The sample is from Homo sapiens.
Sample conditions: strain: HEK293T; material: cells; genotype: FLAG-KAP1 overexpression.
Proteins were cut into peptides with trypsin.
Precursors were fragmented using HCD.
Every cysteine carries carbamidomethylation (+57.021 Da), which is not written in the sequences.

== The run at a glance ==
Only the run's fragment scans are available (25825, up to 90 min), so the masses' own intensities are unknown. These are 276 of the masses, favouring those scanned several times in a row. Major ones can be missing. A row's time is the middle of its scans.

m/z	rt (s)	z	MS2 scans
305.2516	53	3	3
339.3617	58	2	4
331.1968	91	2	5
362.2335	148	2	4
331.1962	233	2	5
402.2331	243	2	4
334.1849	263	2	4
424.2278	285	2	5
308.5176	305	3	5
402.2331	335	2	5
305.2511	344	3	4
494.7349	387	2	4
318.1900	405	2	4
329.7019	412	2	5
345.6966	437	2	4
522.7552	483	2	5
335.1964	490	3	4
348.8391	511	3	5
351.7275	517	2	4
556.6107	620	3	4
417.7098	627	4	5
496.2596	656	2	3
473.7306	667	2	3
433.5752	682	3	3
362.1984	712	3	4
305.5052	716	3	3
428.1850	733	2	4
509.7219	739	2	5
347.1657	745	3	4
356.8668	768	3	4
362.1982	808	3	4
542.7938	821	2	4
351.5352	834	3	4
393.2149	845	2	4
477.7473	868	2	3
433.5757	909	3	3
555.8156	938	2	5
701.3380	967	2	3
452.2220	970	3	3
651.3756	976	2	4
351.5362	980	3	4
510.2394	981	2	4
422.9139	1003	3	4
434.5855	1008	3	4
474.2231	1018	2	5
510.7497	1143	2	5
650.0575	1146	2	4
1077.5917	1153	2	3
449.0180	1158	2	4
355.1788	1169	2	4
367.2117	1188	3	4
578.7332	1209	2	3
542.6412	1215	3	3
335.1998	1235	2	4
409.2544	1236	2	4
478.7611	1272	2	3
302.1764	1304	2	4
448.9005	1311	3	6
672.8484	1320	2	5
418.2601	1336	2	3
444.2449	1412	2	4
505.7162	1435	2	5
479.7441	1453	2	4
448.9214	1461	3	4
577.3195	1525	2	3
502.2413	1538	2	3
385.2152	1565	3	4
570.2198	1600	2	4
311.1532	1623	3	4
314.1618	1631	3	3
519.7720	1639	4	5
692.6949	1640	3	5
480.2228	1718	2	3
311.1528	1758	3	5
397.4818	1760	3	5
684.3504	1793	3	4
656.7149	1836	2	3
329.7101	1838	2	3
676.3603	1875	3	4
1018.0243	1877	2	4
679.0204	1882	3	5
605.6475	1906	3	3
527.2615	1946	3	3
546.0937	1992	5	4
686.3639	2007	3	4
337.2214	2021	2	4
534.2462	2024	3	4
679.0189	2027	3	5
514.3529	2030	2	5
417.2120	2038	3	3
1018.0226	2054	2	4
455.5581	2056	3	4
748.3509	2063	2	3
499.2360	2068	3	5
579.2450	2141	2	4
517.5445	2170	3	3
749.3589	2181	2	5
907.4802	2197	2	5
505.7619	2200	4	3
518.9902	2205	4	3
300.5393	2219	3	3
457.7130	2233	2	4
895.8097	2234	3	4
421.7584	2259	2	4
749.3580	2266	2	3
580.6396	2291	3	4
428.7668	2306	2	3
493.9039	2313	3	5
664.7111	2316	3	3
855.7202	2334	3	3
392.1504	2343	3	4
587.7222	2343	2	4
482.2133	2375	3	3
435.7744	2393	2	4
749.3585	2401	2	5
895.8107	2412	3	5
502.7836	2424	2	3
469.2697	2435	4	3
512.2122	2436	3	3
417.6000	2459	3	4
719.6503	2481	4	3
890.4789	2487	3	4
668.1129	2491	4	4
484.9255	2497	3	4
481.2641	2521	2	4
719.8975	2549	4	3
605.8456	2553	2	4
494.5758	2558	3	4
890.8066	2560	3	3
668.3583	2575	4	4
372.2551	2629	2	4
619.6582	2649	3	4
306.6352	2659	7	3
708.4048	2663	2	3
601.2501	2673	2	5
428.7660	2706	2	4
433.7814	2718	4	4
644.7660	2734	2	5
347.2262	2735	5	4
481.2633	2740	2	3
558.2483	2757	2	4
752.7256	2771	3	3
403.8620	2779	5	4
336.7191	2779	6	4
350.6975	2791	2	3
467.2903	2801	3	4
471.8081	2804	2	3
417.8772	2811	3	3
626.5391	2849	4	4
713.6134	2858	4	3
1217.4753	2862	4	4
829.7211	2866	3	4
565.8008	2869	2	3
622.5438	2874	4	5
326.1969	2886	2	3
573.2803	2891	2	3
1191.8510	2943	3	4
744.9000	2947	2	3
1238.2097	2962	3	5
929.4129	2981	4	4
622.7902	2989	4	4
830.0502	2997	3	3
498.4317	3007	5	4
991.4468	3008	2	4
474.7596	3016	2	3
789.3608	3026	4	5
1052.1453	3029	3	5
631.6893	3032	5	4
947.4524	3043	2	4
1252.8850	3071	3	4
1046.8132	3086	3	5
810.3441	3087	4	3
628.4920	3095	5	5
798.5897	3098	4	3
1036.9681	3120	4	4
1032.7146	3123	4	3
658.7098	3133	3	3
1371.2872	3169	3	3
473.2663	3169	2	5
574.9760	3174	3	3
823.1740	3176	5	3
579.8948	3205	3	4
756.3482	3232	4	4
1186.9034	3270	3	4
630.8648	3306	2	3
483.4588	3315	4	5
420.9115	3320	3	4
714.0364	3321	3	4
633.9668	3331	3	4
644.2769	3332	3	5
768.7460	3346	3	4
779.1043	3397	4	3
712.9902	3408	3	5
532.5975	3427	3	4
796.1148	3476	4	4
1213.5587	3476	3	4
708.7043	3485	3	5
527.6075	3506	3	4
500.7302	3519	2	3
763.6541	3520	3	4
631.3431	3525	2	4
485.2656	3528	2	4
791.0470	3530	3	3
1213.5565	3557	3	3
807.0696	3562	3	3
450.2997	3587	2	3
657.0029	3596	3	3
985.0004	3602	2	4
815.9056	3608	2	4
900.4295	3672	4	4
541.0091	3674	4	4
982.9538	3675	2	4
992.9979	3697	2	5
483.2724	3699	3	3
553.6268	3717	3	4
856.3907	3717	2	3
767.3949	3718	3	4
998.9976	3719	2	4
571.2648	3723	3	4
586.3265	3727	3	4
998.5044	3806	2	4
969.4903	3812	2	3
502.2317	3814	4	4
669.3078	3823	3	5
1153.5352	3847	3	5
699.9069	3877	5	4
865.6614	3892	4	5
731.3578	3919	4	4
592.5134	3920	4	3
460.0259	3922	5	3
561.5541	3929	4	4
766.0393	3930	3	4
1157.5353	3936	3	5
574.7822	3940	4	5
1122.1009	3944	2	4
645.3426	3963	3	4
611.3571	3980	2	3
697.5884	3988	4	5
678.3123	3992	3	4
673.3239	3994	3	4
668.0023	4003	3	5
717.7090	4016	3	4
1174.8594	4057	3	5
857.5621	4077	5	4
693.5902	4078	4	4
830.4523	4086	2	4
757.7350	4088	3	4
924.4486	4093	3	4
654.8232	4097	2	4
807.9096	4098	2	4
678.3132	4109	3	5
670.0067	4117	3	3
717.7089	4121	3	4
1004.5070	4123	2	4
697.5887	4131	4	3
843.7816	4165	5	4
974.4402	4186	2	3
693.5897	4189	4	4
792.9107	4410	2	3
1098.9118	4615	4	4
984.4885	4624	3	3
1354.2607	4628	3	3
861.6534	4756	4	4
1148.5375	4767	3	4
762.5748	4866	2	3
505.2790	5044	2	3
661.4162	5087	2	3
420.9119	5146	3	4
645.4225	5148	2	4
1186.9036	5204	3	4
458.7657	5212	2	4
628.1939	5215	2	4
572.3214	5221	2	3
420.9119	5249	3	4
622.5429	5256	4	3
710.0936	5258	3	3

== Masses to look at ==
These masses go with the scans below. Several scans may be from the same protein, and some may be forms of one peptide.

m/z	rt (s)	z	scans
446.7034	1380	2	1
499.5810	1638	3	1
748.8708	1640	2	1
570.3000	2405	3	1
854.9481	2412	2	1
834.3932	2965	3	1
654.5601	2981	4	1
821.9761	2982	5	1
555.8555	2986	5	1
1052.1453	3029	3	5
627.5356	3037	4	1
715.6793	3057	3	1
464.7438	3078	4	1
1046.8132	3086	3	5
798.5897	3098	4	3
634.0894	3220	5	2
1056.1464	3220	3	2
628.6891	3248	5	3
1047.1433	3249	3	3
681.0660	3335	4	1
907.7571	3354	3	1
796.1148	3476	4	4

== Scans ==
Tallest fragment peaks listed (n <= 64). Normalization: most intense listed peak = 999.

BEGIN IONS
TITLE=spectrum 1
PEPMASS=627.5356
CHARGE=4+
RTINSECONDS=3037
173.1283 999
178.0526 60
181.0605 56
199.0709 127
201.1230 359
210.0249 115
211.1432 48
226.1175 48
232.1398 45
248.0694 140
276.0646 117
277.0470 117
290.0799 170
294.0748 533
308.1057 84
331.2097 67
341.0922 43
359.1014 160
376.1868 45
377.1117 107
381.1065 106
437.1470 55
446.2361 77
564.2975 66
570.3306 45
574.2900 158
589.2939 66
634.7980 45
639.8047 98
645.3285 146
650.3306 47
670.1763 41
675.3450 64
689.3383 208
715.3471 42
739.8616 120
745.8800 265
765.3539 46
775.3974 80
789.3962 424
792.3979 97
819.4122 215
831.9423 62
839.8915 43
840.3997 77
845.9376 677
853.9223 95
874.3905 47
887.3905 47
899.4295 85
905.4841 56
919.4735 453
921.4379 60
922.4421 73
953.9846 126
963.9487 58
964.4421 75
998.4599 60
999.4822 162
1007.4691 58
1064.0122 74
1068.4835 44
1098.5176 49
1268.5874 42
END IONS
Peptide candidates:
#1 TVYCNVHKHEPLVLFCESCD, 99%
From: Transcription intermediary factor 1-beta (TRIM28, Q13263)
Peaks accounted for:
- y2, 294.07
- y3, 381.11
- y5, 670.18
- b2, 201.12
- b7, 874.39
- b10, 1268.59
- b10 2+, 634.80
- b12 2+, 739.86
- b13 2+, 789.40
- b14 2+, 845.94
- b14 3+, 564.30
- b15 2+, 919.47
- b16 2+, 999.48
- b17 2+, 1064.01
- y2-H2O, 276.06
- b18-H2O 2+, 1098.52
- a2, 173.13
- PL internal, 211.14
- SC internal, 248.07
- CE internal, 290.08
- FC internal, 308.11
- CES-H2O internal, 359.10
- CES internal, 377.11
- FCE internal, 437.15

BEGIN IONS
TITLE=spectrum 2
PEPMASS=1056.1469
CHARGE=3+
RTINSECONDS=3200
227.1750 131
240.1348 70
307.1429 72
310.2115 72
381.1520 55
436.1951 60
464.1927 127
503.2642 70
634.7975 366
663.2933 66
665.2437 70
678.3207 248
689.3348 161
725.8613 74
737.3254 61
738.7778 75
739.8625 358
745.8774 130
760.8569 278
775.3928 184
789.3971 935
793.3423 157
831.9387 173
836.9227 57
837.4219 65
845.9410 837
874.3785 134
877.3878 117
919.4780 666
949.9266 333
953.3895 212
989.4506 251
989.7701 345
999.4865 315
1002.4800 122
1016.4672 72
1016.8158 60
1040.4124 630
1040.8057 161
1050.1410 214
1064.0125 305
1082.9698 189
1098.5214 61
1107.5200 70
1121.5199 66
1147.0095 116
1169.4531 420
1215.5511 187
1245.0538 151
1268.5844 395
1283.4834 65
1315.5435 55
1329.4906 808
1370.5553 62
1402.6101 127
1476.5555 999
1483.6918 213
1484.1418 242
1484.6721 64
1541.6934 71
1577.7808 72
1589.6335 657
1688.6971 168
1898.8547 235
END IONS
Relative to scan 1, the neutral mass is about 659.31 Da heavier. The peaks in common include that scan's b10, b10 2+, b12 2+, b13 2+, b14 2+, b15 2+, b16 2+ and b17 2+. Moved by the same mass: scan 1's y2 to 953.39 (y7 here), y3 to 1040.41 (y8 here), y5 to 1329.49 (y10 here).
Peptide candidates:
#1 TVYCNVHKHEPLVLFCESCDTLT[+27.9949]CR, 55%
#2 TVYCNVHKHEPLVLFCESCDT[+27.9949]LTCR, 30%
Localization is not certain.
From: Transcription intermediary factor 1-beta (TRIM28, Q13263)
Peaks accounted for, assuming the first:
- y3, 464.19
- y5, 678.32
- y6, 793.34
- y7, 953.39
- y8, 1040.41
- y9, 1169.45
- y10, 1329.49
- y10 2+, 665.24
- y11, 1476.56
- y11 2+, 738.78
- y12, 1589.63
- y13, 1688.70
- y15, 1898.85
- y15 2+, 949.93
- y17 2+, 1082.97
- y18 2+, 1147.01
- y19 2+, 1215.55
- b6, 737.33
- b7, 874.38
- b8, 1002.48
- b10, 1268.58
- b10 2+, 634.80
- b12 2+, 739.86
- b13, 1577.78
- b13 2+, 789.40
- b14 2+, 845.94
- b15 2+, 919.48
- b16 2+, 999.49
- b17 2+, 1064.01
- b18 2+, 1107.52
- b20 2+, 1245.05
- b9-H2O, 1121.52
- b14-H2O 2+, 836.92
- b14-NH3 2+, 837.42
- b18-H2O 2+, 1098.52
- prec-H2O 3+, 1050.14
- PLV internal, 310.21

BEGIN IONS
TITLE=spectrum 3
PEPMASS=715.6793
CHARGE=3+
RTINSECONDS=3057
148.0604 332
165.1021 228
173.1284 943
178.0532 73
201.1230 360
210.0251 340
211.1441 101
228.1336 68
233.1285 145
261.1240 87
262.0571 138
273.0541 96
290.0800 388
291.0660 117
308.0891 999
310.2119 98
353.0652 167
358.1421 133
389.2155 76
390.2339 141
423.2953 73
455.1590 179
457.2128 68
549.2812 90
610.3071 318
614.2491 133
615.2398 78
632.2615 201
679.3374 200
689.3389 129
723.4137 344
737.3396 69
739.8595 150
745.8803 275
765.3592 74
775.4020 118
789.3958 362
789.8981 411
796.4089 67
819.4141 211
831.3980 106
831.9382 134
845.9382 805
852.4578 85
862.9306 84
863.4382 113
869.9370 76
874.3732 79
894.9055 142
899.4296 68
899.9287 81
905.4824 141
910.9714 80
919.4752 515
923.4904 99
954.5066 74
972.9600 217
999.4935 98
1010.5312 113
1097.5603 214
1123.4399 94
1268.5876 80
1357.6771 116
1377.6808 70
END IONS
Compared with scan 1, the neutral mass is about 362.10 Da lighter. The peaks in common include scan 1's b2, b7, b10, b12 2+, b13 2+, b14 2+, b15 2+ and b16 2+.
Peptide candidates:
#1 TVYCNVHKHEPLVLFCE, 99%
From: Transcription intermediary factor 1-beta (TRIM28, Q13263)
Peaks accounted for:
- y1, 148.06
- y2, 308.09
- y3, 455.16
- y15 2+, 972.96
- b2, 201.12
- b6, 737.34
- b7, 874.37
- b10, 1268.59
- b12 2+, 739.86
- b13 2+, 789.40
- b14 2+, 845.94
- b15 2+, 919.48
- b16 2+, 999.49
- y2-H2O, 290.08
- y12-NH3 2+, 745.88
- b15-NH3 2+, 910.97
- a2, 173.13
- PL internal, 211.14
- PLV internal, 310.21
- PLVL internal, 423.30
- b13 2+ M+1, 789.90

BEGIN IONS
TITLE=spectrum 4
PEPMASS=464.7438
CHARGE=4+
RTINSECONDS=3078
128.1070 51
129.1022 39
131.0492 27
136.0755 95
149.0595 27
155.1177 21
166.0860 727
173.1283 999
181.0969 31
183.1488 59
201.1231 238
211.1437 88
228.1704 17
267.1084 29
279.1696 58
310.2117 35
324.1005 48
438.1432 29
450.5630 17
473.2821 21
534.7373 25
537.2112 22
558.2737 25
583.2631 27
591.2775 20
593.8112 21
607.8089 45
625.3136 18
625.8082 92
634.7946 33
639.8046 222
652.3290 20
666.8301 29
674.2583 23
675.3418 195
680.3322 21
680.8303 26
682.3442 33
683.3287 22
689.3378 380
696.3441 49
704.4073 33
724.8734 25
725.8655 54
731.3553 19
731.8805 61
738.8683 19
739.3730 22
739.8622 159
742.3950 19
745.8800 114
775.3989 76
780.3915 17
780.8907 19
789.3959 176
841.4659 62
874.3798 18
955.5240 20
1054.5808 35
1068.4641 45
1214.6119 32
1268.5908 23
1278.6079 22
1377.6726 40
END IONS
Compared with scan 3, this peptide measures about 289.07 Da lighter. The peaks in common include that scan's b2, b7, b10, b12 2+ and b13 2+. Moved by the same mass: scan 3's y3 to 166.09 (y1 here).
Peptide candidates:
#1 TVYCNVHKHEPLVLF, 99%
From: Transcription intermediary factor 1-beta (TRIM28, Q13263)
Peaks accounted for:
- y1, 166.09
- y2, 279.17
- b2, 201.12
- b7, 874.38
- b10, 1268.59
- b10 2+, 634.79
- b12 2+, 739.86
- b13 2+, 789.40
- b12-NH3 2+, 731.36
- b13-H2O 2+, 780.39
- b13-NH3 2+, 780.89
- a2, 173.13
- PL-CO internal, 183.15
- PL internal, 211.14
- HE internal, 267.11
- PLV internal, 310.21
- YC internal, 324.10
- YCN internal, 438.14
- VYCN internal, 537.21
- imm(Y), 136.08

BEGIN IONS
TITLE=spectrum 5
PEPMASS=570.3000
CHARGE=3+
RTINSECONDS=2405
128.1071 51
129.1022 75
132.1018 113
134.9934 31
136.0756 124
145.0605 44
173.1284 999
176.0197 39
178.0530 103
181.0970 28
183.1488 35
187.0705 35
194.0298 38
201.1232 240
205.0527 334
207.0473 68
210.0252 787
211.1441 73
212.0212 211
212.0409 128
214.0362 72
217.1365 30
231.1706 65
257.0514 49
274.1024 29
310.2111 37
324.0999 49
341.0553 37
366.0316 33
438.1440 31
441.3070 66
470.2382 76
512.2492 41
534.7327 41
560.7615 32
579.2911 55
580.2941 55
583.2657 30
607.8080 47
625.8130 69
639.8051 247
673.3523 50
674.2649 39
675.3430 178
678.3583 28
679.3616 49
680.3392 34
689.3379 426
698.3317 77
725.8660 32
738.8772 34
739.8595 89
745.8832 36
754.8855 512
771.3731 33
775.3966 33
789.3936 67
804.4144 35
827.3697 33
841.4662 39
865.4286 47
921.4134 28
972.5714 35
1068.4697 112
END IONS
Relative to scan 4, this peptide measures about 147.07 Da lighter. The peaks in common include that scan's b2, b12 2+ and b13 2+. Shifted by that mass: scan 4's y2 to 132.10 (y1 here).
Peptide candidates:
#1 TVYCNVHKHEPLVL, 99%
From: Transcription intermediary factor 1-beta (TRIM28, Q13263)
Peaks accounted for:
- y1, 132.10
- y2, 231.17
- y4, 441.31
- y8, 972.57
- y11 2+, 673.35
- y12 2+, 754.89
- y13 2+, 804.41
- b2, 201.12
- b12 2+, 739.86
- b13 2+, 789.39
- y12-H2O 2+, 745.88
- a2, 173.13
- PLV internal, 310.21
- YCN internal, 438.14
- imm(Y), 136.08

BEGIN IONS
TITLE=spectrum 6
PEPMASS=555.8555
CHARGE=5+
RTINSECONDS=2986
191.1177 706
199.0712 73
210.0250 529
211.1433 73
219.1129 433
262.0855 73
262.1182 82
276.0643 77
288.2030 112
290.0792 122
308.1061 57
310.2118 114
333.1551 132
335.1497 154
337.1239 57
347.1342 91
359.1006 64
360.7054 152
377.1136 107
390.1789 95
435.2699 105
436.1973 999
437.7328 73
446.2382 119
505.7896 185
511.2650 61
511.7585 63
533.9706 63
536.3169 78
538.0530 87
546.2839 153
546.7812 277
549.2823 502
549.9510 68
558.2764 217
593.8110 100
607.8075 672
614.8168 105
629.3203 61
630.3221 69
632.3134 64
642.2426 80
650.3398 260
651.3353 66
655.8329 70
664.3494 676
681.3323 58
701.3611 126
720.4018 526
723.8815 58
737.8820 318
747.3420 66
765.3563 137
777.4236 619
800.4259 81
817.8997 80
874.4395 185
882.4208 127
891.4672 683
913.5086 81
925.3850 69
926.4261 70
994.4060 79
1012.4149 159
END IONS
Peptide candidates:
#1 CNVHKHEPLVLFCESCDTLTCR, 99%
From: Transcription intermediary factor 1-beta (TRIM28, Q13263)
Peaks accounted for:
- y2, 335.15
- y3, 436.20
- y4, 549.28
- y6, 765.36
- y7, 925.39
- y8, 1012.41
- b9 2+, 558.28
- b10 2+, 607.81
- b11 2+, 664.35
- b12 2+, 737.88
- b13 2+, 817.90
- b14 2+, 882.42
- y5-H2O, 632.31
- y6-H2O, 747.34
- y8-H2O, 994.41
- y10-H2O 2+, 642.24
- b11-NH3 2+, 655.83
- PLV internal, 310.21
- CES-H2O internal, 359.10
- CES internal, 377.11

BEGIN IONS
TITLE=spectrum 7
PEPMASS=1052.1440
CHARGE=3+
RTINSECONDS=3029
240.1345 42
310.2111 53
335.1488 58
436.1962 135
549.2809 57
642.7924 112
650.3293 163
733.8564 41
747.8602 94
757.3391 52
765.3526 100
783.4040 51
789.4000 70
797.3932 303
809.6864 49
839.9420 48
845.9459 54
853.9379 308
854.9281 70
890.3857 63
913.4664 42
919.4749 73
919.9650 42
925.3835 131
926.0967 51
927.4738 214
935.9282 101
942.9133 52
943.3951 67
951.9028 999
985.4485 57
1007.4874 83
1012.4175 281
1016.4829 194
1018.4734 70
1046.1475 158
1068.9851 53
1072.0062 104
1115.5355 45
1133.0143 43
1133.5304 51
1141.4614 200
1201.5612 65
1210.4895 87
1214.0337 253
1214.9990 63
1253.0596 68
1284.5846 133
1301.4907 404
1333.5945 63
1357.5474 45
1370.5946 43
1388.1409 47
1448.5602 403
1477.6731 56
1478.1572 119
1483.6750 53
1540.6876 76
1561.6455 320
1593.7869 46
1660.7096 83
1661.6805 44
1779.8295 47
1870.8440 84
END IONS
Peptide candidates: no confident match

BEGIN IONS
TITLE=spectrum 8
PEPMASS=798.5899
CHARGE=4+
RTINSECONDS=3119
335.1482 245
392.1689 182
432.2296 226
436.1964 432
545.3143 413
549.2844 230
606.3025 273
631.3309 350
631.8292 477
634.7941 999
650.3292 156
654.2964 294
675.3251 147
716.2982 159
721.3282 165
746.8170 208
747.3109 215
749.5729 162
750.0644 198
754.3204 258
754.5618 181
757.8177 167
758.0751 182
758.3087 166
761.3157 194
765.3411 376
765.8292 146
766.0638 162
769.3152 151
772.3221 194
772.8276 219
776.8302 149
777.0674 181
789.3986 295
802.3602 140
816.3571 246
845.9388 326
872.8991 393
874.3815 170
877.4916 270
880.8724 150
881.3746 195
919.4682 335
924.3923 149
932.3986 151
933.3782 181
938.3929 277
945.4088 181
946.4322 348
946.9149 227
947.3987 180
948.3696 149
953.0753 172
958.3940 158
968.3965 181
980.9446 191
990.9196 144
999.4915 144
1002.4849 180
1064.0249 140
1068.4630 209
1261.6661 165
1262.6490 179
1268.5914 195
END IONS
Against scan 6, the neutral mass is about 416.09 Da heavier. Shared peaks include scan 6's y2, y3, y4 and y6.
Peptide candidates:
#1 TVYCNVHKHEPLVLFCESCDTLTCR and an iron(III) ion in place of three protons (+52.911 Da), position not fixed by the fragments, 90%
From: Transcription intermediary factor 1-beta (TRIM28, Q13263)
Peaks accounted for:
- y2, 335.15
- y3, 436.20
- y4, 549.28
- y5, 650.33
- y6, 765.34
- b7, 874.38
- b8, 1002.48
- b10, 1268.59
- b10 2+, 634.79
- b13 2+, 789.40
- b14 2+, 845.94
- b15 2+, 919.47
- b16 2+, 999.49
- b23 3+, 953.08

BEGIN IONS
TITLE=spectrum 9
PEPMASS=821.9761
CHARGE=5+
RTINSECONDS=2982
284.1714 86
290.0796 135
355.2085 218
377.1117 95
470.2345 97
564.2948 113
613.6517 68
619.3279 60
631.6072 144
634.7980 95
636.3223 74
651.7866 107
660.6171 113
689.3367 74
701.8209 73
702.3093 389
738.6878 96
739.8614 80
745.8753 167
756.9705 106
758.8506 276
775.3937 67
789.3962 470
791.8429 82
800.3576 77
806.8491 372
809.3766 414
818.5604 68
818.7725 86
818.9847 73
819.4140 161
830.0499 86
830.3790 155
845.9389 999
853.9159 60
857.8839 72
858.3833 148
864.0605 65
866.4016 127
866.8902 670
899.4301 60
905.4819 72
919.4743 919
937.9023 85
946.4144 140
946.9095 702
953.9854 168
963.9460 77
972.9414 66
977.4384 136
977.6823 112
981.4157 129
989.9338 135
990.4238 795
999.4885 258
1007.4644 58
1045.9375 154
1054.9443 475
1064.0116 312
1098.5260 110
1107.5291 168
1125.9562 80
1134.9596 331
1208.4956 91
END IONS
Relative to scan 1, this peptide measures about 1598.73 Da heavier. Shared peaks include scan 1's b10 2+, b12 2+, b13 2+, b14 2+, b14 3+, b15 2+, b16 2+ and b17 2+.
Peptide candidates:
#1 TVYCNVHKHEPLVLFCESCDTLTCRDCQLN[+0.9840]AHK, 85%
From: Transcription intermediary factor 1-beta (TRIM28, Q13263)
Peaks accounted for:
- y2, 284.17
- y3, 355.21
- y4, 470.23
- y10 2+, 651.79
- y11 2+, 702.31
- y12 2+, 758.85
- y13 2+, 809.38
- y14 2+, 866.89
- y15 2+, 946.91
- y15 3+, 631.61
- y16 2+, 990.42
- y16 3+, 660.62
- y17 2+, 1054.94
- y18 2+, 1134.96
- y18 3+, 756.97
- y19 2+, 1208.50
- b10 2+, 634.80
- b12 2+, 739.86
- b13 2+, 789.40
- b14 2+, 845.94
- b14 3+, 564.29
- b15 2+, 919.47
- b16 2+, 999.49
- b17 2+, 1064.01
- b18 2+, 1107.53
- b18 3+, 738.69
- b20 3+, 830.38
- b21 3+, 864.06
- y14-H2O 2+, 857.88
- y14-NH3 2+, 858.38
- y15-H2O 2+, 937.90
- y16-H2O 2+, 981.42
- y17-H2O 2+, 1045.94
- y18-H2O 2+, 1125.96
- b18-H2O 2+, 1098.53
- prec-NH3 5+, 818.56
- CE internal, 290.08
- CES internal, 377.11

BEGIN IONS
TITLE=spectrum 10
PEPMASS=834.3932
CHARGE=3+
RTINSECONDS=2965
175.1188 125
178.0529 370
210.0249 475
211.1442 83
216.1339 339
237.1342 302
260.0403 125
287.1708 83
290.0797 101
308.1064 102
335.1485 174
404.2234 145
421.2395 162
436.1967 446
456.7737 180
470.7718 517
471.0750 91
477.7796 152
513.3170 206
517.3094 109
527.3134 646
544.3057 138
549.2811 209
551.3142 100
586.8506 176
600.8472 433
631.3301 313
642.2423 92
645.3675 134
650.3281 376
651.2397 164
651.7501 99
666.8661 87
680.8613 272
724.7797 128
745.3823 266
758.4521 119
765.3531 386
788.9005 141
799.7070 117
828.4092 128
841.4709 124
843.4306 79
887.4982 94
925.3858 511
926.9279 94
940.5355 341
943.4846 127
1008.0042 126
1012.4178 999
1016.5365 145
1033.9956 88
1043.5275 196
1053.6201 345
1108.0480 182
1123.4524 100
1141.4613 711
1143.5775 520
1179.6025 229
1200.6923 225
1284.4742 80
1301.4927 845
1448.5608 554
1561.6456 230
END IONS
Against scan 6, this peptide measures about 274.08 Da lighter. Recurring here: that scan's y2, y3, y4, y6, y7 and y8. Moved by the same mass, divided by the ion's charge: scan 6's b9 2+ to 421.24 (b7 2+ here), b10 2+ to 470.77 (b8 2+ here), b11 2+ to 527.31 (b9 2+ here), b12 2+ to 600.85 (b10 2+ here), b13 2+ to 680.86 (b11 2+ here).
Peptide candidates:
#1 VHKHEPLVLFCESCDTLTCR, 99%
From: Transcription intermediary factor 1-beta (TRIM28, Q13263)
Peaks accounted for:
- y1, 175.12
- y2, 335.15
- y3, 436.20
- y4, 549.28
- y5, 650.33
- y6, 765.35
- y7, 925.39
- y8, 1012.42
- y9, 1141.46
- y10, 1301.49
- y11, 1448.56
- y11 2+, 724.78
- y12, 1561.65
- b2, 237.13
- b5, 631.33
- b7, 841.47
- b7 2+, 421.24
- b8, 940.54
- b8 2+, 470.77
- b9, 1053.62
- b9 2+, 527.31
- b10, 1200.69
- b10 2+, 600.85
- b11 2+, 680.86
- b12 2+, 745.38
- b13 2+, 788.90
- y9-H2O, 1123.45
- y10-NH3, 1284.47
- y10-H2O 2+, 642.24
- y15-H2O 2+, 926.93
- PL internal, 211.14
- CE internal, 290.08
- FC internal, 308.11

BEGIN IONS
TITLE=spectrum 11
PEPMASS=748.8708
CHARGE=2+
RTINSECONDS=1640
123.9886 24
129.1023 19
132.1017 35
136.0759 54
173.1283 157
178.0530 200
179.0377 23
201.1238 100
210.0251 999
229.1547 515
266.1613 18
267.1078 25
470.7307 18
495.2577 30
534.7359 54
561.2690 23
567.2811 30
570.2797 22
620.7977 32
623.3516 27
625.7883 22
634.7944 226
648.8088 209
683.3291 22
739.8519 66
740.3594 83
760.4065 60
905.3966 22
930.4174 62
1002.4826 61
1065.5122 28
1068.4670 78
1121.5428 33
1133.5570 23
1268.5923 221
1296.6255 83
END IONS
Against scan 5, the neutral mass is about 212.15 Da lighter. Recurring here: scan 5's b2 and y1. Shifted by that mass, divided by the ion's charge: that scan's b13 2+ to 683.33 (b11 2+ here), y4 to 229.15 (y2 here), y8 to 760.41 (y6 here), y11 2+ to 567.28 (y9 2+ here), y12 2+ to 648.81 (y10 2+ here).
Peptide candidates:
#1 TVYCNVHKHEPL, 99%
From: Transcription intermediary factor 1-beta (TRIM28, Q13263)
Peaks accounted for:
- y1, 132.10
- y2, 229.15
- y4, 495.26
- y5, 623.35
- y6, 760.41
- y9, 1133.56
- y9 2+, 567.28
- y10, 1296.63
- y10 2+, 648.81
- b2, 201.12
- b8, 1002.48
- b9 2+, 570.28
- b10, 1268.59
- b10 2+, 634.79
- b11 2+, 683.33
- b9-H2O, 1121.54
- b9-H2O 2+, 561.27
- b10-H2O 2+, 625.79
- a2, 173.13
- prec-H2O 2+, 739.85
- prec-NH3 2+, 740.36
- HK internal, 266.16
- HE internal, 267.11
- imm(Y), 136.08

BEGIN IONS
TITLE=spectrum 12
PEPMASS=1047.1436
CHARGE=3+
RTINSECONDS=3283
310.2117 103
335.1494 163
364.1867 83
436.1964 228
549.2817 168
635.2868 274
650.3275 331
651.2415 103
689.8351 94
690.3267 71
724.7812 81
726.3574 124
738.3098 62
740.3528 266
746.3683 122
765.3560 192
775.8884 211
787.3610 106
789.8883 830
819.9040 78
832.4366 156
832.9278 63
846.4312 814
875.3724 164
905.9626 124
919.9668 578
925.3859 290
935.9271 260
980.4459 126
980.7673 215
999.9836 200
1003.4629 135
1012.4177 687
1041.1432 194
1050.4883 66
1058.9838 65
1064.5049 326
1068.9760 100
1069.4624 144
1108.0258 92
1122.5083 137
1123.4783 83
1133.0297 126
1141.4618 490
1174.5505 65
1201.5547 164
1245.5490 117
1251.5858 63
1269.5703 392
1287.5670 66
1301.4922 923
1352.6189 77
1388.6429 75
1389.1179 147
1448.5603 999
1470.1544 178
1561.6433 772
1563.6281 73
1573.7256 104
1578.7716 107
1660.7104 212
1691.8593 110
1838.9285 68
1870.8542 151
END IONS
Compared with scan 8, the neutral mass is about 51.92 Da lighter. The peaks in common include that scan's y2, y3, y4, y5 and y6.
Peptide candidates:
#1 TVYCN[+0.9840]VHKHEPLVLFCESCDTLTCR, 85%
From: Transcription intermediary factor 1-beta (TRIM28, Q13263)
Peaks accounted for:
- y2, 335.15
- y3, 436.20
- y4, 549.28
- y5, 650.33
- y6, 765.36
- y7, 925.39
- y8, 1012.42
- y9, 1141.46
- y10, 1301.49
- y11, 1448.56
- y11 2+, 724.78
- y12, 1561.64
- y13, 1660.71
- y15, 1870.85
- y15 2+, 935.93
- y17 2+, 1068.98
- y18 2+, 1133.03
- y19 2+, 1201.55
- y23 2+, 1470.15
- b3, 364.19
- b6, 738.31
- b7, 875.37
- b8, 1003.46
- b10, 1269.57
- b10 2+, 635.29
- b12 2+, 740.35
- b13, 1578.77
- b13 2+, 789.89
- b14, 1691.86
- b14 2+, 846.43
- b15, 1838.93
- b15 2+, 919.97
- b16 2+, 999.98
- b17 2+, 1064.50
- b18 2+, 1108.03
- b20 2+, 1245.55
- b22 2+, 1352.62
- b9-H2O, 1122.51
- b21-NH3 2+, 1287.57
- prec-H2O 3+, 1041.14
- PLV internal, 310.21

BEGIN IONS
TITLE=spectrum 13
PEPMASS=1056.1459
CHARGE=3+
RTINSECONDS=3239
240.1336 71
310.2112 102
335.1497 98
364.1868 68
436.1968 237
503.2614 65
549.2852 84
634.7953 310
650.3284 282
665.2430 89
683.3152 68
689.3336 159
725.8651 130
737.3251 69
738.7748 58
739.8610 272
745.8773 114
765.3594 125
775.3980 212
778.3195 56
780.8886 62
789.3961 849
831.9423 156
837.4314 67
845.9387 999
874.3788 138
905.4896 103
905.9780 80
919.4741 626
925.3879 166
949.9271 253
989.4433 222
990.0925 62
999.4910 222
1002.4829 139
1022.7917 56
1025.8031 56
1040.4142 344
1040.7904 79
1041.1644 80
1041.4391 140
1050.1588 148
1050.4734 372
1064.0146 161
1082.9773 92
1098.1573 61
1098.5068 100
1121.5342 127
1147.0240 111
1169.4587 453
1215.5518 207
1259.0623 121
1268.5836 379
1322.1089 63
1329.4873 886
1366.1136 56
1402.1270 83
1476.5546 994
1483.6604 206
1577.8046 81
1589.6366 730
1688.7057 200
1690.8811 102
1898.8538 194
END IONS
Relative to scan 8, the neutral mass is about 24.91 Da lighter. Recurring here: scan 8's b13 2+, b14 2+, b15 2+, b16 2+, y2, y3, y4 and y5.
Peptide candidates:
#1 TVYCNVHKHEPLVLFCES[+27.9949]CDTLTCR, 90%
From: Transcription intermediary factor 1-beta (TRIM28, Q13263)
Peaks accounted for:
- y2, 335.15
- y3, 436.20
- y4, 549.29
- y5, 650.33
- y6, 765.36
- y7, 925.39
- y8, 1040.41
- y9, 1169.46
- y10, 1329.49
- y10 2+, 665.24
- y11, 1476.55
- y11 2+, 738.77
- y12, 1589.64
- y13, 1688.71
- y15, 1898.85
- y15 2+, 949.93
- y17 2+, 1082.98
- y18 2+, 1147.02
- y19 2+, 1215.55
- y21 2+, 1322.11
- y22 2+, 1402.13
- y23 2+, 1483.66
- y23 3+, 989.44
- b3, 364.19
- b6, 737.33
- b7, 874.38
- b8, 1002.48
- b10, 1268.58
- b10 2+, 634.80
- b11 2+, 683.32
- b12 2+, 739.86
- b13, 1577.80
- b13 2+, 789.40
- b14, 1690.88
- b14 2+, 845.94
- b15 2+, 919.47
- b16 2+, 999.49
- b17 2+, 1064.01
- b18 2+, 1121.53
- b20 2+, 1259.06
- b22 2+, 1366.11
- b13-NH3 2+, 780.89
- b14-NH3 2+, 837.43
- prec-NH3 3+, 1050.47
- PLV internal, 310.21

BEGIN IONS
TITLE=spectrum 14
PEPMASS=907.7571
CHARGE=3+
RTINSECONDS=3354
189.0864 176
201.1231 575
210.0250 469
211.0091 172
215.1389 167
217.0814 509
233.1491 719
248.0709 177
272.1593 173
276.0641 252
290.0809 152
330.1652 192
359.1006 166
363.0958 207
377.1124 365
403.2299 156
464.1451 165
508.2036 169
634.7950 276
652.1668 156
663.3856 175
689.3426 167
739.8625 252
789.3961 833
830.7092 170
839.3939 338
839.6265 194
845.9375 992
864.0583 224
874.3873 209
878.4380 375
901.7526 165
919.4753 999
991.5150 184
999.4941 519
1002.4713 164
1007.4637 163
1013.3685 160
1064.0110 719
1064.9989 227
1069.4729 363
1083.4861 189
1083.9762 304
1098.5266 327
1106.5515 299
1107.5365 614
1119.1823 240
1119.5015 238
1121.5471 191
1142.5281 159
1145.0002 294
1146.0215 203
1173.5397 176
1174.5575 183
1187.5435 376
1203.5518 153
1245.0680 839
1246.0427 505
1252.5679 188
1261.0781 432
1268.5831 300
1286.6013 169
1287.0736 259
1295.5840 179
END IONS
Against scan 1, this peptide measures about 214.14 Da heavier. Shared peaks include scan 1's b10, b10 2+, b12 2+, b13 2+, b14 2+, b15 2+, b16 2+ and b17 2+. Shifted by that mass: scan 1's y2 to 508.20 (y4 here).
Peptide candidates:
#1 TVYCNVHKHEPLVLFCESCDTL, 99%
From: Transcription intermediary factor 1-beta (TRIM28, Q13263)
Peaks accounted for:
- y2, 233.15
- y4, 508.20
- y20 2+, 1261.08
- b2, 201.12
- b7, 874.39
- b8, 1002.47
- b10, 1268.58
- b10 2+, 634.80
- b12 2+, 739.86
- b13 2+, 789.40
- b14 2+, 845.94
- b15 2+, 919.48
- b16 2+, 999.49
- b17 2+, 1064.01
- b18 2+, 1107.54
- b19 2+, 1187.54
- b20 2+, 1245.07
- b21 2+, 1295.58
- y2-H2O, 215.14
- y3-H2O, 330.17
- y8-H2O, 1013.37
- y20-NH3 2+, 1252.57
- b18-H2O 2+, 1098.53
- b21-NH3 2+, 1287.07
- prec-H2O 3+, 901.75
- ES-CO internal, 189.09
- ES internal, 217.08
- SC internal, 248.07
- CD internal, 276.06
- CE internal, 290.08
- CES-H2O internal, 359.10
- SCD internal, 363.10
- CES internal, 377.11
- SCDT internal, 464.15

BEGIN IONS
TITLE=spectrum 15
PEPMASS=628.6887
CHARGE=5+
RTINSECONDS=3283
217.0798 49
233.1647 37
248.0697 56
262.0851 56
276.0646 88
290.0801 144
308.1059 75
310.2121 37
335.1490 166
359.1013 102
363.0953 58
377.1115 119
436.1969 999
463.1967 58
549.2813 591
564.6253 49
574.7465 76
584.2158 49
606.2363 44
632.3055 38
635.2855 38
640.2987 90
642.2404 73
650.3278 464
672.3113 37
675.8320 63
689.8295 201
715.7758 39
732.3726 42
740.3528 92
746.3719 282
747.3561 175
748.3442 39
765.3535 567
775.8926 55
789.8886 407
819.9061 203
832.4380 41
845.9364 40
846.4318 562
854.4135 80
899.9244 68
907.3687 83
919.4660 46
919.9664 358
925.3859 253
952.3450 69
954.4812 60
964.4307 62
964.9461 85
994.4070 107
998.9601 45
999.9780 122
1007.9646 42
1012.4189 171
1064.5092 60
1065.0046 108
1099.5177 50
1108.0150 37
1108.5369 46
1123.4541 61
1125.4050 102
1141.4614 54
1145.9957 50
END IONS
Same neutral mass as scan 12, at another charge and at about the same time. The peaks in common include scan 12's y2, y3, y4, y5, y6, y7, y8 and y9.
Peptide candidates:
#1 TVYCN[+0.9840]VHKHEPLVLFCESCDTLTCR, 85%
From: Transcription intermediary factor 1-beta (TRIM28, Q13263)
Peaks accounted for:
- y2, 335.15
- y3, 436.20
- y4, 549.28
- y5, 650.33
- y6, 765.35
- y7, 925.39
- y7 2+, 463.20
- y8, 1012.42
- y9, 1141.46
- b10 2+, 635.29
- b12 2+, 740.35
- b13 2+, 789.89
- b14 2+, 846.43
- b14 3+, 564.63
- b15 2+, 919.97
- b16 2+, 999.98
- b17 2+, 1064.51
- b18 2+, 1108.02
- y7-H2O, 907.37
- y8-H2O, 994.41
- y9-H2O, 1123.45
- y10-H2O 2+, 642.24
- y11-H2O 2+, 715.78
- ES internal, 217.08
- SC internal, 248.07
- TC internal, 262.09
- CN[+0.9840] internal, 276.06
- CE internal, 290.08
- FC internal, 308.11
- PLV internal, 310.21
- CES-H2O internal, 359.10
- SCD internal, 363.10
- CES internal, 377.11
- b17 2+ M+1, 1065.00

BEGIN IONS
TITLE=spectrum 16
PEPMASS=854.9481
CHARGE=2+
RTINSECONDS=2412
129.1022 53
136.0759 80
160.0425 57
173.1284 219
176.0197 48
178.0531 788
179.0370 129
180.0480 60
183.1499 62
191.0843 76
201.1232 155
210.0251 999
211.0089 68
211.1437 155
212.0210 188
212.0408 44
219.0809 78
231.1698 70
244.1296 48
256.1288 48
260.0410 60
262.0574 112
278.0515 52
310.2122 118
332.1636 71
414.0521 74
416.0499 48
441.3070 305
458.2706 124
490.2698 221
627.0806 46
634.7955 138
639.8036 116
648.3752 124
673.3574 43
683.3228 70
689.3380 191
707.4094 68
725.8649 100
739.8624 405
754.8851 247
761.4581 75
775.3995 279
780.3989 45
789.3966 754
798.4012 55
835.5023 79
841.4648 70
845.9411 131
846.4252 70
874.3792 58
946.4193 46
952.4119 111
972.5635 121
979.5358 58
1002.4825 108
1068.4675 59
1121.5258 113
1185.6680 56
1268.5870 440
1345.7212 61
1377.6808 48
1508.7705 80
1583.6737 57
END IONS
Same neutral mass as scan 5, at another charge and at about the same time. Recurring here: that scan's b2, b12 2+, b13 2+, y2, y4, y8, y11 2+ and y12 2+.
Peptide candidates:
#1 TVYCNVHKHEPLVL, 99%
From: Transcription intermediary factor 1-beta (TRIM28, Q13263)
Peaks accounted for:
- y2, 231.17
- y4, 441.31
- y6, 707.41
- y7, 835.50
- y8, 972.56
- y10, 1185.67
- y11 2+, 673.36
- y12, 1508.77
- y12 2+, 754.89
- b2, 201.12
- b7, 874.38
- b8, 1002.48
- b10, 1268.59
- b10 2+, 634.80
- b11 2+, 683.32
- b12 2+, 739.86
- b13 2+, 789.40
- b9-H2O, 1121.53
- b13-H2O 2+, 780.40
- a2, 173.13
- prec-H2O 2+, 845.94
- prec-NH3 2+, 846.43
- PL-CO internal, 183.15
- PL internal, 211.14
- PLV internal, 310.21
- imm(Y), 136.08

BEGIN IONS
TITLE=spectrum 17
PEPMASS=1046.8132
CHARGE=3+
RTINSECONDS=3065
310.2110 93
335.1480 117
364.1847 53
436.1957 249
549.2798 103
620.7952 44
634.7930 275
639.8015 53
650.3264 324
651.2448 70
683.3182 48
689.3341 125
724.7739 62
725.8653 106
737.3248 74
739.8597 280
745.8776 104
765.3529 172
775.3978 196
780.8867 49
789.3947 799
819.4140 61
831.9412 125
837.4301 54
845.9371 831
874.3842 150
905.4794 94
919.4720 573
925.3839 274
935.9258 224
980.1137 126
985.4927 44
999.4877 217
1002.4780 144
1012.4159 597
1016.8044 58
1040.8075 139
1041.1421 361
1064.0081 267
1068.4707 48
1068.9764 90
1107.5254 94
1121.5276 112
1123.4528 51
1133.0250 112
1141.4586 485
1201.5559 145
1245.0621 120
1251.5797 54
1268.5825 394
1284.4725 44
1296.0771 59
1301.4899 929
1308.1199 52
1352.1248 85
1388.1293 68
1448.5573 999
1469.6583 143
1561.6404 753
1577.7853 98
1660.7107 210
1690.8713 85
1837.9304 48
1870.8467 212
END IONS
Relative to scan 15, the neutral mass is about 0.99 Da lighter. Shared peaks include that scan's y2, y3, y4, y5, y6, y7, y8 and y9. Shifted by that mass, divided by the ion's charge: scan 15's b10 2+ to 634.79, b12 2+ to 739.86, b13 2+ to 789.39, b14 2+ to 845.94, b15 2+ to 919.47.
Peptide candidates:
#1 TVYCNVHKHEPLVLFCESCDTLTCR, 99%
From: Transcription intermediary factor 1-beta (TRIM28, Q13263)
Peaks accounted for:
- y2, 335.15
- y3, 436.20
- y4, 549.28
- y5, 650.33
- y6, 765.35
- y7, 925.38
- y8, 1012.42
- y9, 1141.46
- y10, 1301.49
- y10 2+, 651.24
- y11, 1448.56
- y12, 1561.64
- y13, 1660.71
- y15, 1870.85
- y15 2+, 935.93
- y17 2+, 1068.98
- y18 2+, 1133.03
- y19 2+, 1201.56
- y21 2+, 1308.12
- y22 2+, 1388.13
- y23 2+, 1469.66
- b3, 364.18
- b6, 737.32
- b7, 874.38
- b8, 1002.48
- b10, 1268.58
- b10 2+, 634.79
- b11 2+, 683.32
- b12 2+, 739.86
- b13, 1577.79
- b13 2+, 789.39
- b14, 1690.87
- b14 2+, 845.94
- b15, 1837.93
- b15 2+, 919.47
- b16 2+, 999.49
- b17 2+, 1064.01
- b18 2+, 1107.53
- b20 2+, 1245.06
- b22 2+, 1352.12
- y9-H2O, 1123.45
- y10-NH3, 1284.47
- b9-H2O, 1121.53
- b13-NH3 2+, 780.89
- b14-NH3 2+, 837.43
- prec-H2O 3+, 1040.81
- prec-NH3 3+, 1041.14
- PLV internal, 310.21

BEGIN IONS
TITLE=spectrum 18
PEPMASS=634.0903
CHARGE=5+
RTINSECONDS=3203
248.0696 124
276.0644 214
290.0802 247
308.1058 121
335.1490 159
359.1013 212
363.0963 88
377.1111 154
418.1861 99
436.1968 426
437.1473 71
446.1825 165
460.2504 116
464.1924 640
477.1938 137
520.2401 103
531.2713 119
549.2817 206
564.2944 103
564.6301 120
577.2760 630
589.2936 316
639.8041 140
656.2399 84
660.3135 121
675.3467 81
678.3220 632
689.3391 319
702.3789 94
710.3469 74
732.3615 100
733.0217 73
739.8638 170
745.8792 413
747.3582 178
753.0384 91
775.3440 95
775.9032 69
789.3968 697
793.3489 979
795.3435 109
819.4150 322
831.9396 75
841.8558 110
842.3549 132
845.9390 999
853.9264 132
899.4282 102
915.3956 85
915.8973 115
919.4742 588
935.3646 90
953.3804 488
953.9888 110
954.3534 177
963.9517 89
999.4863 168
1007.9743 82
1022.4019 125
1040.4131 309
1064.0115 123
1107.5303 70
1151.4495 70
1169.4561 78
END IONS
The same neutral mass as scan 13, in a different charge state. A modification may sit on another residue here, which would move the fragments between the two sites. Shared peaks include that scan's b15 2+, b16 2+, b17 2+, y2, y3, y4, y8 and y9.
Peptide candidates:
#1 TVYCNVHKHEPLVLFCESCDT[+27.9949]LTCR, 65%
#2 TVYCNVHKHEPLVLFCESCDTLT[+27.9949]CR, 20%
Localization is not certain.
From: Transcription intermediary factor 1-beta (TRIM28, Q13263)
Peaks accounted for, assuming the first:
- y2, 335.15
- y3, 436.20
- y4, 549.28
- y5, 678.32
- y6, 793.35
- y7, 953.38
- y7 2+, 477.19
- y8, 1040.41
- y9, 1169.46
- b12 2+, 739.86
- b13 2+, 789.40
- b14 2+, 845.94
- b14 3+, 564.29
- b15 2+, 919.47
- b16 2+, 999.49
- b17 2+, 1064.01
- b18 2+, 1107.53
- y3-H2O, 418.19
- y4-H2O, 531.27
- y5-H2O, 660.31
- y6-H2O, 775.34
- y7-H2O, 935.36
- y8-H2O, 1022.40
- y9-H2O, 1151.45
- y10-H2O 2+, 656.24
- SC internal, 248.07
- CD internal, 276.06
- CE internal, 290.08
- FC internal, 308.11
- CES-H2O internal, 359.10
- SCD internal, 363.10
- CES internal, 377.11
- FCE internal, 437.15
- b14 3+ M+1, 564.63

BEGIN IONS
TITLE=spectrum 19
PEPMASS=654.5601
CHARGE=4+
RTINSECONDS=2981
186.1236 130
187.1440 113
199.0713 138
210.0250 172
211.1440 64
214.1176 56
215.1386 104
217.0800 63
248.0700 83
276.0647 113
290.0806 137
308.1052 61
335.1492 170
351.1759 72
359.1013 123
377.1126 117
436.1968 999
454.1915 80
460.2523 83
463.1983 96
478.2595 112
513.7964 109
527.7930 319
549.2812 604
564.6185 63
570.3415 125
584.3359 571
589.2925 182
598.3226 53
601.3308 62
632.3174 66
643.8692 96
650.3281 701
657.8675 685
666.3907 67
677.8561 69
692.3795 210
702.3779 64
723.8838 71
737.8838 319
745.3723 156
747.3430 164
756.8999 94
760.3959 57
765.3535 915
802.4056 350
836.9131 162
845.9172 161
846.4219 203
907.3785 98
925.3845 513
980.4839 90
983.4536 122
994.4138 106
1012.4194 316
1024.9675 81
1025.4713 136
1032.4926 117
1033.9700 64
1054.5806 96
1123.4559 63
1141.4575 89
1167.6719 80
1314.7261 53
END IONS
Compared with scan 10, the neutral mass is about 114.05 Da heavier. The peaks in common include that scan's y2, y3, y4, y5, y6, y7, y8 and y9. Shifted by that mass, divided by the ion's charge: scan 10's b5 to 745.37 (b6 here), b7 2+ to 478.26 (b8 2+ here), b8 to 1054.58 (b9 here), b8 2+ to 527.79 (b9 2+ here), b9 to 1167.67 (b10 here).
Peptide candidates:
#1 NVHKHEPLVLFCESCDTLTCR, 99%
From: Transcription intermediary factor 1-beta (TRIM28, Q13263)
Peaks accounted for:
- y2, 335.15
- y3, 436.20
- y4, 549.28
- y5, 650.33
- y6, 765.35
- y7, 925.38
- y7 2+, 463.20
- y8, 1012.42
- y9, 1141.46
- b2, 214.12
- b3, 351.18
- b6, 745.37
- b8 2+, 478.26
- b9, 1054.58
- b9 2+, 527.79
- b10, 1167.67
- b10 2+, 584.34
- b11, 1314.73
- b11 2+, 657.87
- b12 2+, 737.88
- b13 2+, 802.41
- b14 2+, 845.92
- b16 2+, 983.45
- b17 2+, 1033.97
- y5-H2O, 632.32
- y6-H2O, 747.34
- y7-H2O, 907.38
- y7-H2O 2+, 454.19
- y8-H2O, 994.41
- y9-H2O, 1123.46
- b5-H2O, 598.32
- b14-H2O 2+, 836.91
- b17-H2O 2+, 1024.97
- b17-NH3 2+, 1025.47
- a2, 186.12
- TL-CO internal, 187.14
- ES-H2O internal, 199.07
- PL internal, 211.14
- TL internal, 215.14
- ES internal, 217.08
- SC internal, 248.07
- CD internal, 276.06
- CE internal, 290.08
- FC internal, 308.11
- CES-H2O internal, 359.10
- CES internal, 377.11
- b14 2+ M+1, 846.42

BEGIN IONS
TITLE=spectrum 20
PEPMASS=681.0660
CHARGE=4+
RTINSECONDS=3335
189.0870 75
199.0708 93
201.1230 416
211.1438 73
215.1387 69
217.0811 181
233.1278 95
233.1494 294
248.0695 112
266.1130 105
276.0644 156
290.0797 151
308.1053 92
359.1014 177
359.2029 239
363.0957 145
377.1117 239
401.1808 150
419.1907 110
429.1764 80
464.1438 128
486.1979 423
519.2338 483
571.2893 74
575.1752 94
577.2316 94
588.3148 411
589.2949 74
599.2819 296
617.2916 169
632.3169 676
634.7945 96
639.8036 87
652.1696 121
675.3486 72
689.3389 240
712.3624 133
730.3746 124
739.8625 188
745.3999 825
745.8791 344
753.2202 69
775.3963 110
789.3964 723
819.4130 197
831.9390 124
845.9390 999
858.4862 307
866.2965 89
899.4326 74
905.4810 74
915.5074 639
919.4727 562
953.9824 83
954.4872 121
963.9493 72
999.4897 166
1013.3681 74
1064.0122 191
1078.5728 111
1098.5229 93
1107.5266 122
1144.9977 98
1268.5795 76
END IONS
The same neutral mass as scan 14, at another charge and at about the same time. Recurring here: scan 14's b12 2+, b13 2+, b14 2+, b15 2+, b16 2+, b17 2+, b18 2+ and y2.
Peptide candidates:
#1 TVYCNVHKHEPLVLFCESCDTL, 90%
From: Transcription intermediary factor 1-beta (TRIM28, Q13263)
Peaks accounted for:
- y2, 233.15
- b2, 201.12
- b10, 1268.58
- b10 2+, 634.79
- b12 2+, 739.86
- b13 2+, 789.40
- b14 2+, 845.94
- b15 2+, 919.47
- b16 2+, 999.49
- b17 2+, 1064.01
- b18 2+, 1107.53
- y2-H2O, 215.14
- y5-H2O, 577.23
- y7-H2O, 866.30
- y8-H2O, 1013.37
- b18-H2O 2+, 1098.52
- CES-H2O internal, 359.10
- SCD internal, 363.10
- CES internal, 377.11
- SCDT internal, 464.14

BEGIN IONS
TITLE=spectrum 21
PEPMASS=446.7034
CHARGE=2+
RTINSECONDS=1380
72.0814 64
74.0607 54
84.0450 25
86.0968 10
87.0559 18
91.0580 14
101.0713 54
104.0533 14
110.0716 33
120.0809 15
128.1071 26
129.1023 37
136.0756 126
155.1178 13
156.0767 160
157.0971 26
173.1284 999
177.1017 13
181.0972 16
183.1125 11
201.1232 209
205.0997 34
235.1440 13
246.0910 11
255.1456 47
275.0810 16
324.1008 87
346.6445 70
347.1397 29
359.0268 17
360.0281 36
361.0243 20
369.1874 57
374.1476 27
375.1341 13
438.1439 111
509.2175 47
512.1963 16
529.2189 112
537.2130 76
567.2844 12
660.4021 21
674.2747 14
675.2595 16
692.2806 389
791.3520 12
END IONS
Against scan 11, the neutral mass is about 604.33 Da lighter. The peaks in common include scan 11's b2. Moved by the same mass, divided by the ion's charge: that scan's y6 to 156.08 (y1 here), y9 to 529.22 (y4 here), y10 to 692.28 (y5 here), y10 2+ to 346.64 (y5 2+ here).
Peptide candidates:
#1 TVYCNVH, 99%
From: Transcription intermediary factor 1-beta (TRIM28, Q13263)
Peaks accounted for:
- y1, 156.08
- y2, 255.15
- y3, 369.19
- y4, 529.22
- y5, 692.28
- y5 2+, 346.64
- y6, 791.35
- b2, 201.12
- y4-NH3, 512.20
- y5-NH3, 675.26
- b2-H2O, 183.11
- a1, 74.06
- a2, 173.13
- CN internal, 275.08
- YC internal, 324.10
- CNV internal, 374.15
- YCN internal, 438.14
- VYCN internal, 537.21
- imm(V), 72.08
- imm(N), 87.06
- imm(H), 110.07
- imm(Y), 136.08

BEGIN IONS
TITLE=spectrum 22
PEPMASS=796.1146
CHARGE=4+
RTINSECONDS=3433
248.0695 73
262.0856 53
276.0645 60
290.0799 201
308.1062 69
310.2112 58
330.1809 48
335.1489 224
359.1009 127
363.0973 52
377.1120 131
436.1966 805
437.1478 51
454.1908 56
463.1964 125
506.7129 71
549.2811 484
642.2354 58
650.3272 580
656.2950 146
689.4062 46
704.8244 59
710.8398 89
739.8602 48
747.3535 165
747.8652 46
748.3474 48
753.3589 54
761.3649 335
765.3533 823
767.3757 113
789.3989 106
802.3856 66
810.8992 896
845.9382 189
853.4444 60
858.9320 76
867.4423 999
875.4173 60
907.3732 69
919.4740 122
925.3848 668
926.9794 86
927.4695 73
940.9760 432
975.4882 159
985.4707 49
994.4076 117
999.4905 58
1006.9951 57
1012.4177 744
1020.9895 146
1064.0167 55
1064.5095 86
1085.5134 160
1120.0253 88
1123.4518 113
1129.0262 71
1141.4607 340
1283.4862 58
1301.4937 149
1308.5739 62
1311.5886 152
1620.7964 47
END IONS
Compared with scan 17, this peptide measures about 43.01 Da heavier. The peaks in common include that scan's y3, y4, y5, y6, y7, y8, y9 and y10. Shifted by that mass, divided by the ion's charge: that scan's b10 to 1311.59, b10 2+ to 656.30, b11 2+ to 704.82, b12 2+ to 761.36, b13 to 1620.80.
Peptide candidates:
#1 TVYCNVHK[+43.0058]HEPLVLFCESCDTLTCR, 85%
From: Transcription intermediary factor 1-beta (TRIM28, Q13263)
Peaks accounted for:
- y2, 335.15
- y3, 436.20
- y4, 549.28
- y5, 650.33
- y6, 765.35
- y7, 925.38
- y7 2+, 463.20
- y8, 1012.42
- y8 2+, 506.71
- y9, 1141.46
- y10, 1301.49
- b10, 1311.59
- b10 2+, 656.30
- b11 2+, 704.82
- b12 2+, 761.36
- b13, 1620.80
- b13 2+, 810.90
- b14 2+, 867.44
- b15 2+, 940.98
- b16 2+, 1020.99
- b17 2+, 1085.51
- b18 2+, 1129.03
- y7-H2O, 907.37
- y7-H2O 2+, 454.19
- y8-H2O, 994.41
- y9-H2O, 1123.45
- y10-H2O, 1283.49
- b13-NH3 2+, 802.39
- b14-NH3 2+, 858.93
- b18-H2O 2+, 1120.03
- b21-NH3 2+, 1308.57
- SC internal, 248.07
- TC internal, 262.09
- CD internal, 276.06
- CE internal, 290.08
- FC internal, 308.11
- PLV internal, 310.21
- CES-H2O internal, 359.10
- SCD internal, 363.10
- CES internal, 377.11
- FCE internal, 437.15

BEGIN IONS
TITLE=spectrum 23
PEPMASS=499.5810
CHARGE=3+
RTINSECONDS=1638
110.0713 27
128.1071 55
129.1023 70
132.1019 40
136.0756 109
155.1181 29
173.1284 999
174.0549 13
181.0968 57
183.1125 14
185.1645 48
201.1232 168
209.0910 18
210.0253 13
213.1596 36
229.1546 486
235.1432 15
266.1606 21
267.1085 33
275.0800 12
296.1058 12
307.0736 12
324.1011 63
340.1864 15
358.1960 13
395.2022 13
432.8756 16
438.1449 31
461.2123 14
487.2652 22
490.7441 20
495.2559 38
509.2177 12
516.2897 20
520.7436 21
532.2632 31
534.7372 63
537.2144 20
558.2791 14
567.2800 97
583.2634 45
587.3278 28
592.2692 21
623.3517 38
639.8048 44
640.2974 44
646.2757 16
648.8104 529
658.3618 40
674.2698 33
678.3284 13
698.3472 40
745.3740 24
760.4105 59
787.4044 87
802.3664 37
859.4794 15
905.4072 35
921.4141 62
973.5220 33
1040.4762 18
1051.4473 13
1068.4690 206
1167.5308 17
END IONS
The same neutral mass as scan 11, at another charge and at about the same time. Shared peaks include that scan's b2, y1, y2, y4, y5, y6, y9 2+ and y10 2+.
Peptide candidates:
#1 TVYCNVHKHEPL, 99%
From: Transcription intermediary factor 1-beta (TRIM28, Q13263)
Peaks accounted for:
- y1, 132.10
- y2, 229.15
- y3, 358.20
- y4, 495.26
- y5, 623.35
- y6, 760.41
- y7, 859.48
- y8, 973.52
- y8 2+, 487.27
- y9 2+, 567.28
- y10 2+, 648.81
- y10 3+, 432.88
- y11 2+, 698.35
- b2, 201.12
- y3-H2O, 340.19
- y9-H2O 2+, 558.28
- y10-H2O 2+, 639.80
- y10-NH3 2+, 640.30
- b2-H2O, 183.11
- a2, 173.13
- HK internal, 266.16
- HE internal, 267.11
- CN internal, 275.08
- YC-CO internal, 296.11
- YC internal, 324.10
- KHE internal, 395.20
- YCN internal, 438.14
- HKHE internal, 532.26
- VYCN internal, 537.21
- imm(H), 110.07
- imm(Y), 136.08

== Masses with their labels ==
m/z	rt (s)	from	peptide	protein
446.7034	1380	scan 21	TVYCNVH	TRIM28
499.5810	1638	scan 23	TVYCNVHKHEPL	TRIM28
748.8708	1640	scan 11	TVYCNVHKHEPL	TRIM28
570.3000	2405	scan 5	TVYCNVHKHEPLVL	TRIM28
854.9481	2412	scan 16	TVYCNVHKHEPLVL	TRIM28
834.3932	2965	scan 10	VHKHEPLVLFCESCDTLTCR	TRIM28
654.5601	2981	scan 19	NVHKHEPLVLFCESCDTLTCR	TRIM28
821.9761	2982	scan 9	TVYCNVHKHEPLVLFCESCDTLTCRDCQLN[+0.9840]AHK	TRIM28
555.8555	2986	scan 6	CNVHKHEPLVLFCESCDTLTCR	TRIM28
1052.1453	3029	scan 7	no label	-
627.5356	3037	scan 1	TVYCNVHKHEPLVLFCESCD	TRIM28
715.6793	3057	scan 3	TVYCNVHKHEPLVLFCE	TRIM28
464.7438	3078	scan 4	TVYCNVHKHEPLVLF	TRIM28
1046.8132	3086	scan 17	TVYCNVHKHEPLVLFCESCDTLTCR	TRIM28
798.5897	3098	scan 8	TVYCNVHKHEPLVLFCESCDTLTCR, carrying an iron(III) ion in place of three protons (+52.911 Da) at an undetermined site	TRIM28
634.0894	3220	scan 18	TVYCNVHKHEPLVLFCESCDT[+27.9949]LTCR (site uncertain)	TRIM28
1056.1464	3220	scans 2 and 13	TVYCNVHKHEPLVLFCES[+27.9949]CDTLTCR	TRIM28
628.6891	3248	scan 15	TVYCN[+0.9840]VHKHEPLVLFCESCDTLTCR	TRIM28
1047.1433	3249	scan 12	TVYCN[+0.9840]VHKHEPLVLFCESCDTLTCR	TRIM28
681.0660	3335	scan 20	TVYCNVHKHEPLVLFCESCDTL	TRIM28
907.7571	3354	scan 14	TVYCNVHKHEPLVLFCESCDTL	TRIM28
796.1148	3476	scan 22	TVYCNVHK[+43.0058]HEPLVLFCESCDTLTCR	TRIM28

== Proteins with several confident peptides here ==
- Scans 1, 2, 3, 4, 5, 6, 8, 9, 10, 11, 12, 13, 14, 15, 16, 17, 18, 19, 20, 21, 22 and 23: 12 peptides of Transcription intermediary factor 1-beta (TRIM28, Q13263). These scans cover residues 206-238 of its 835 residues.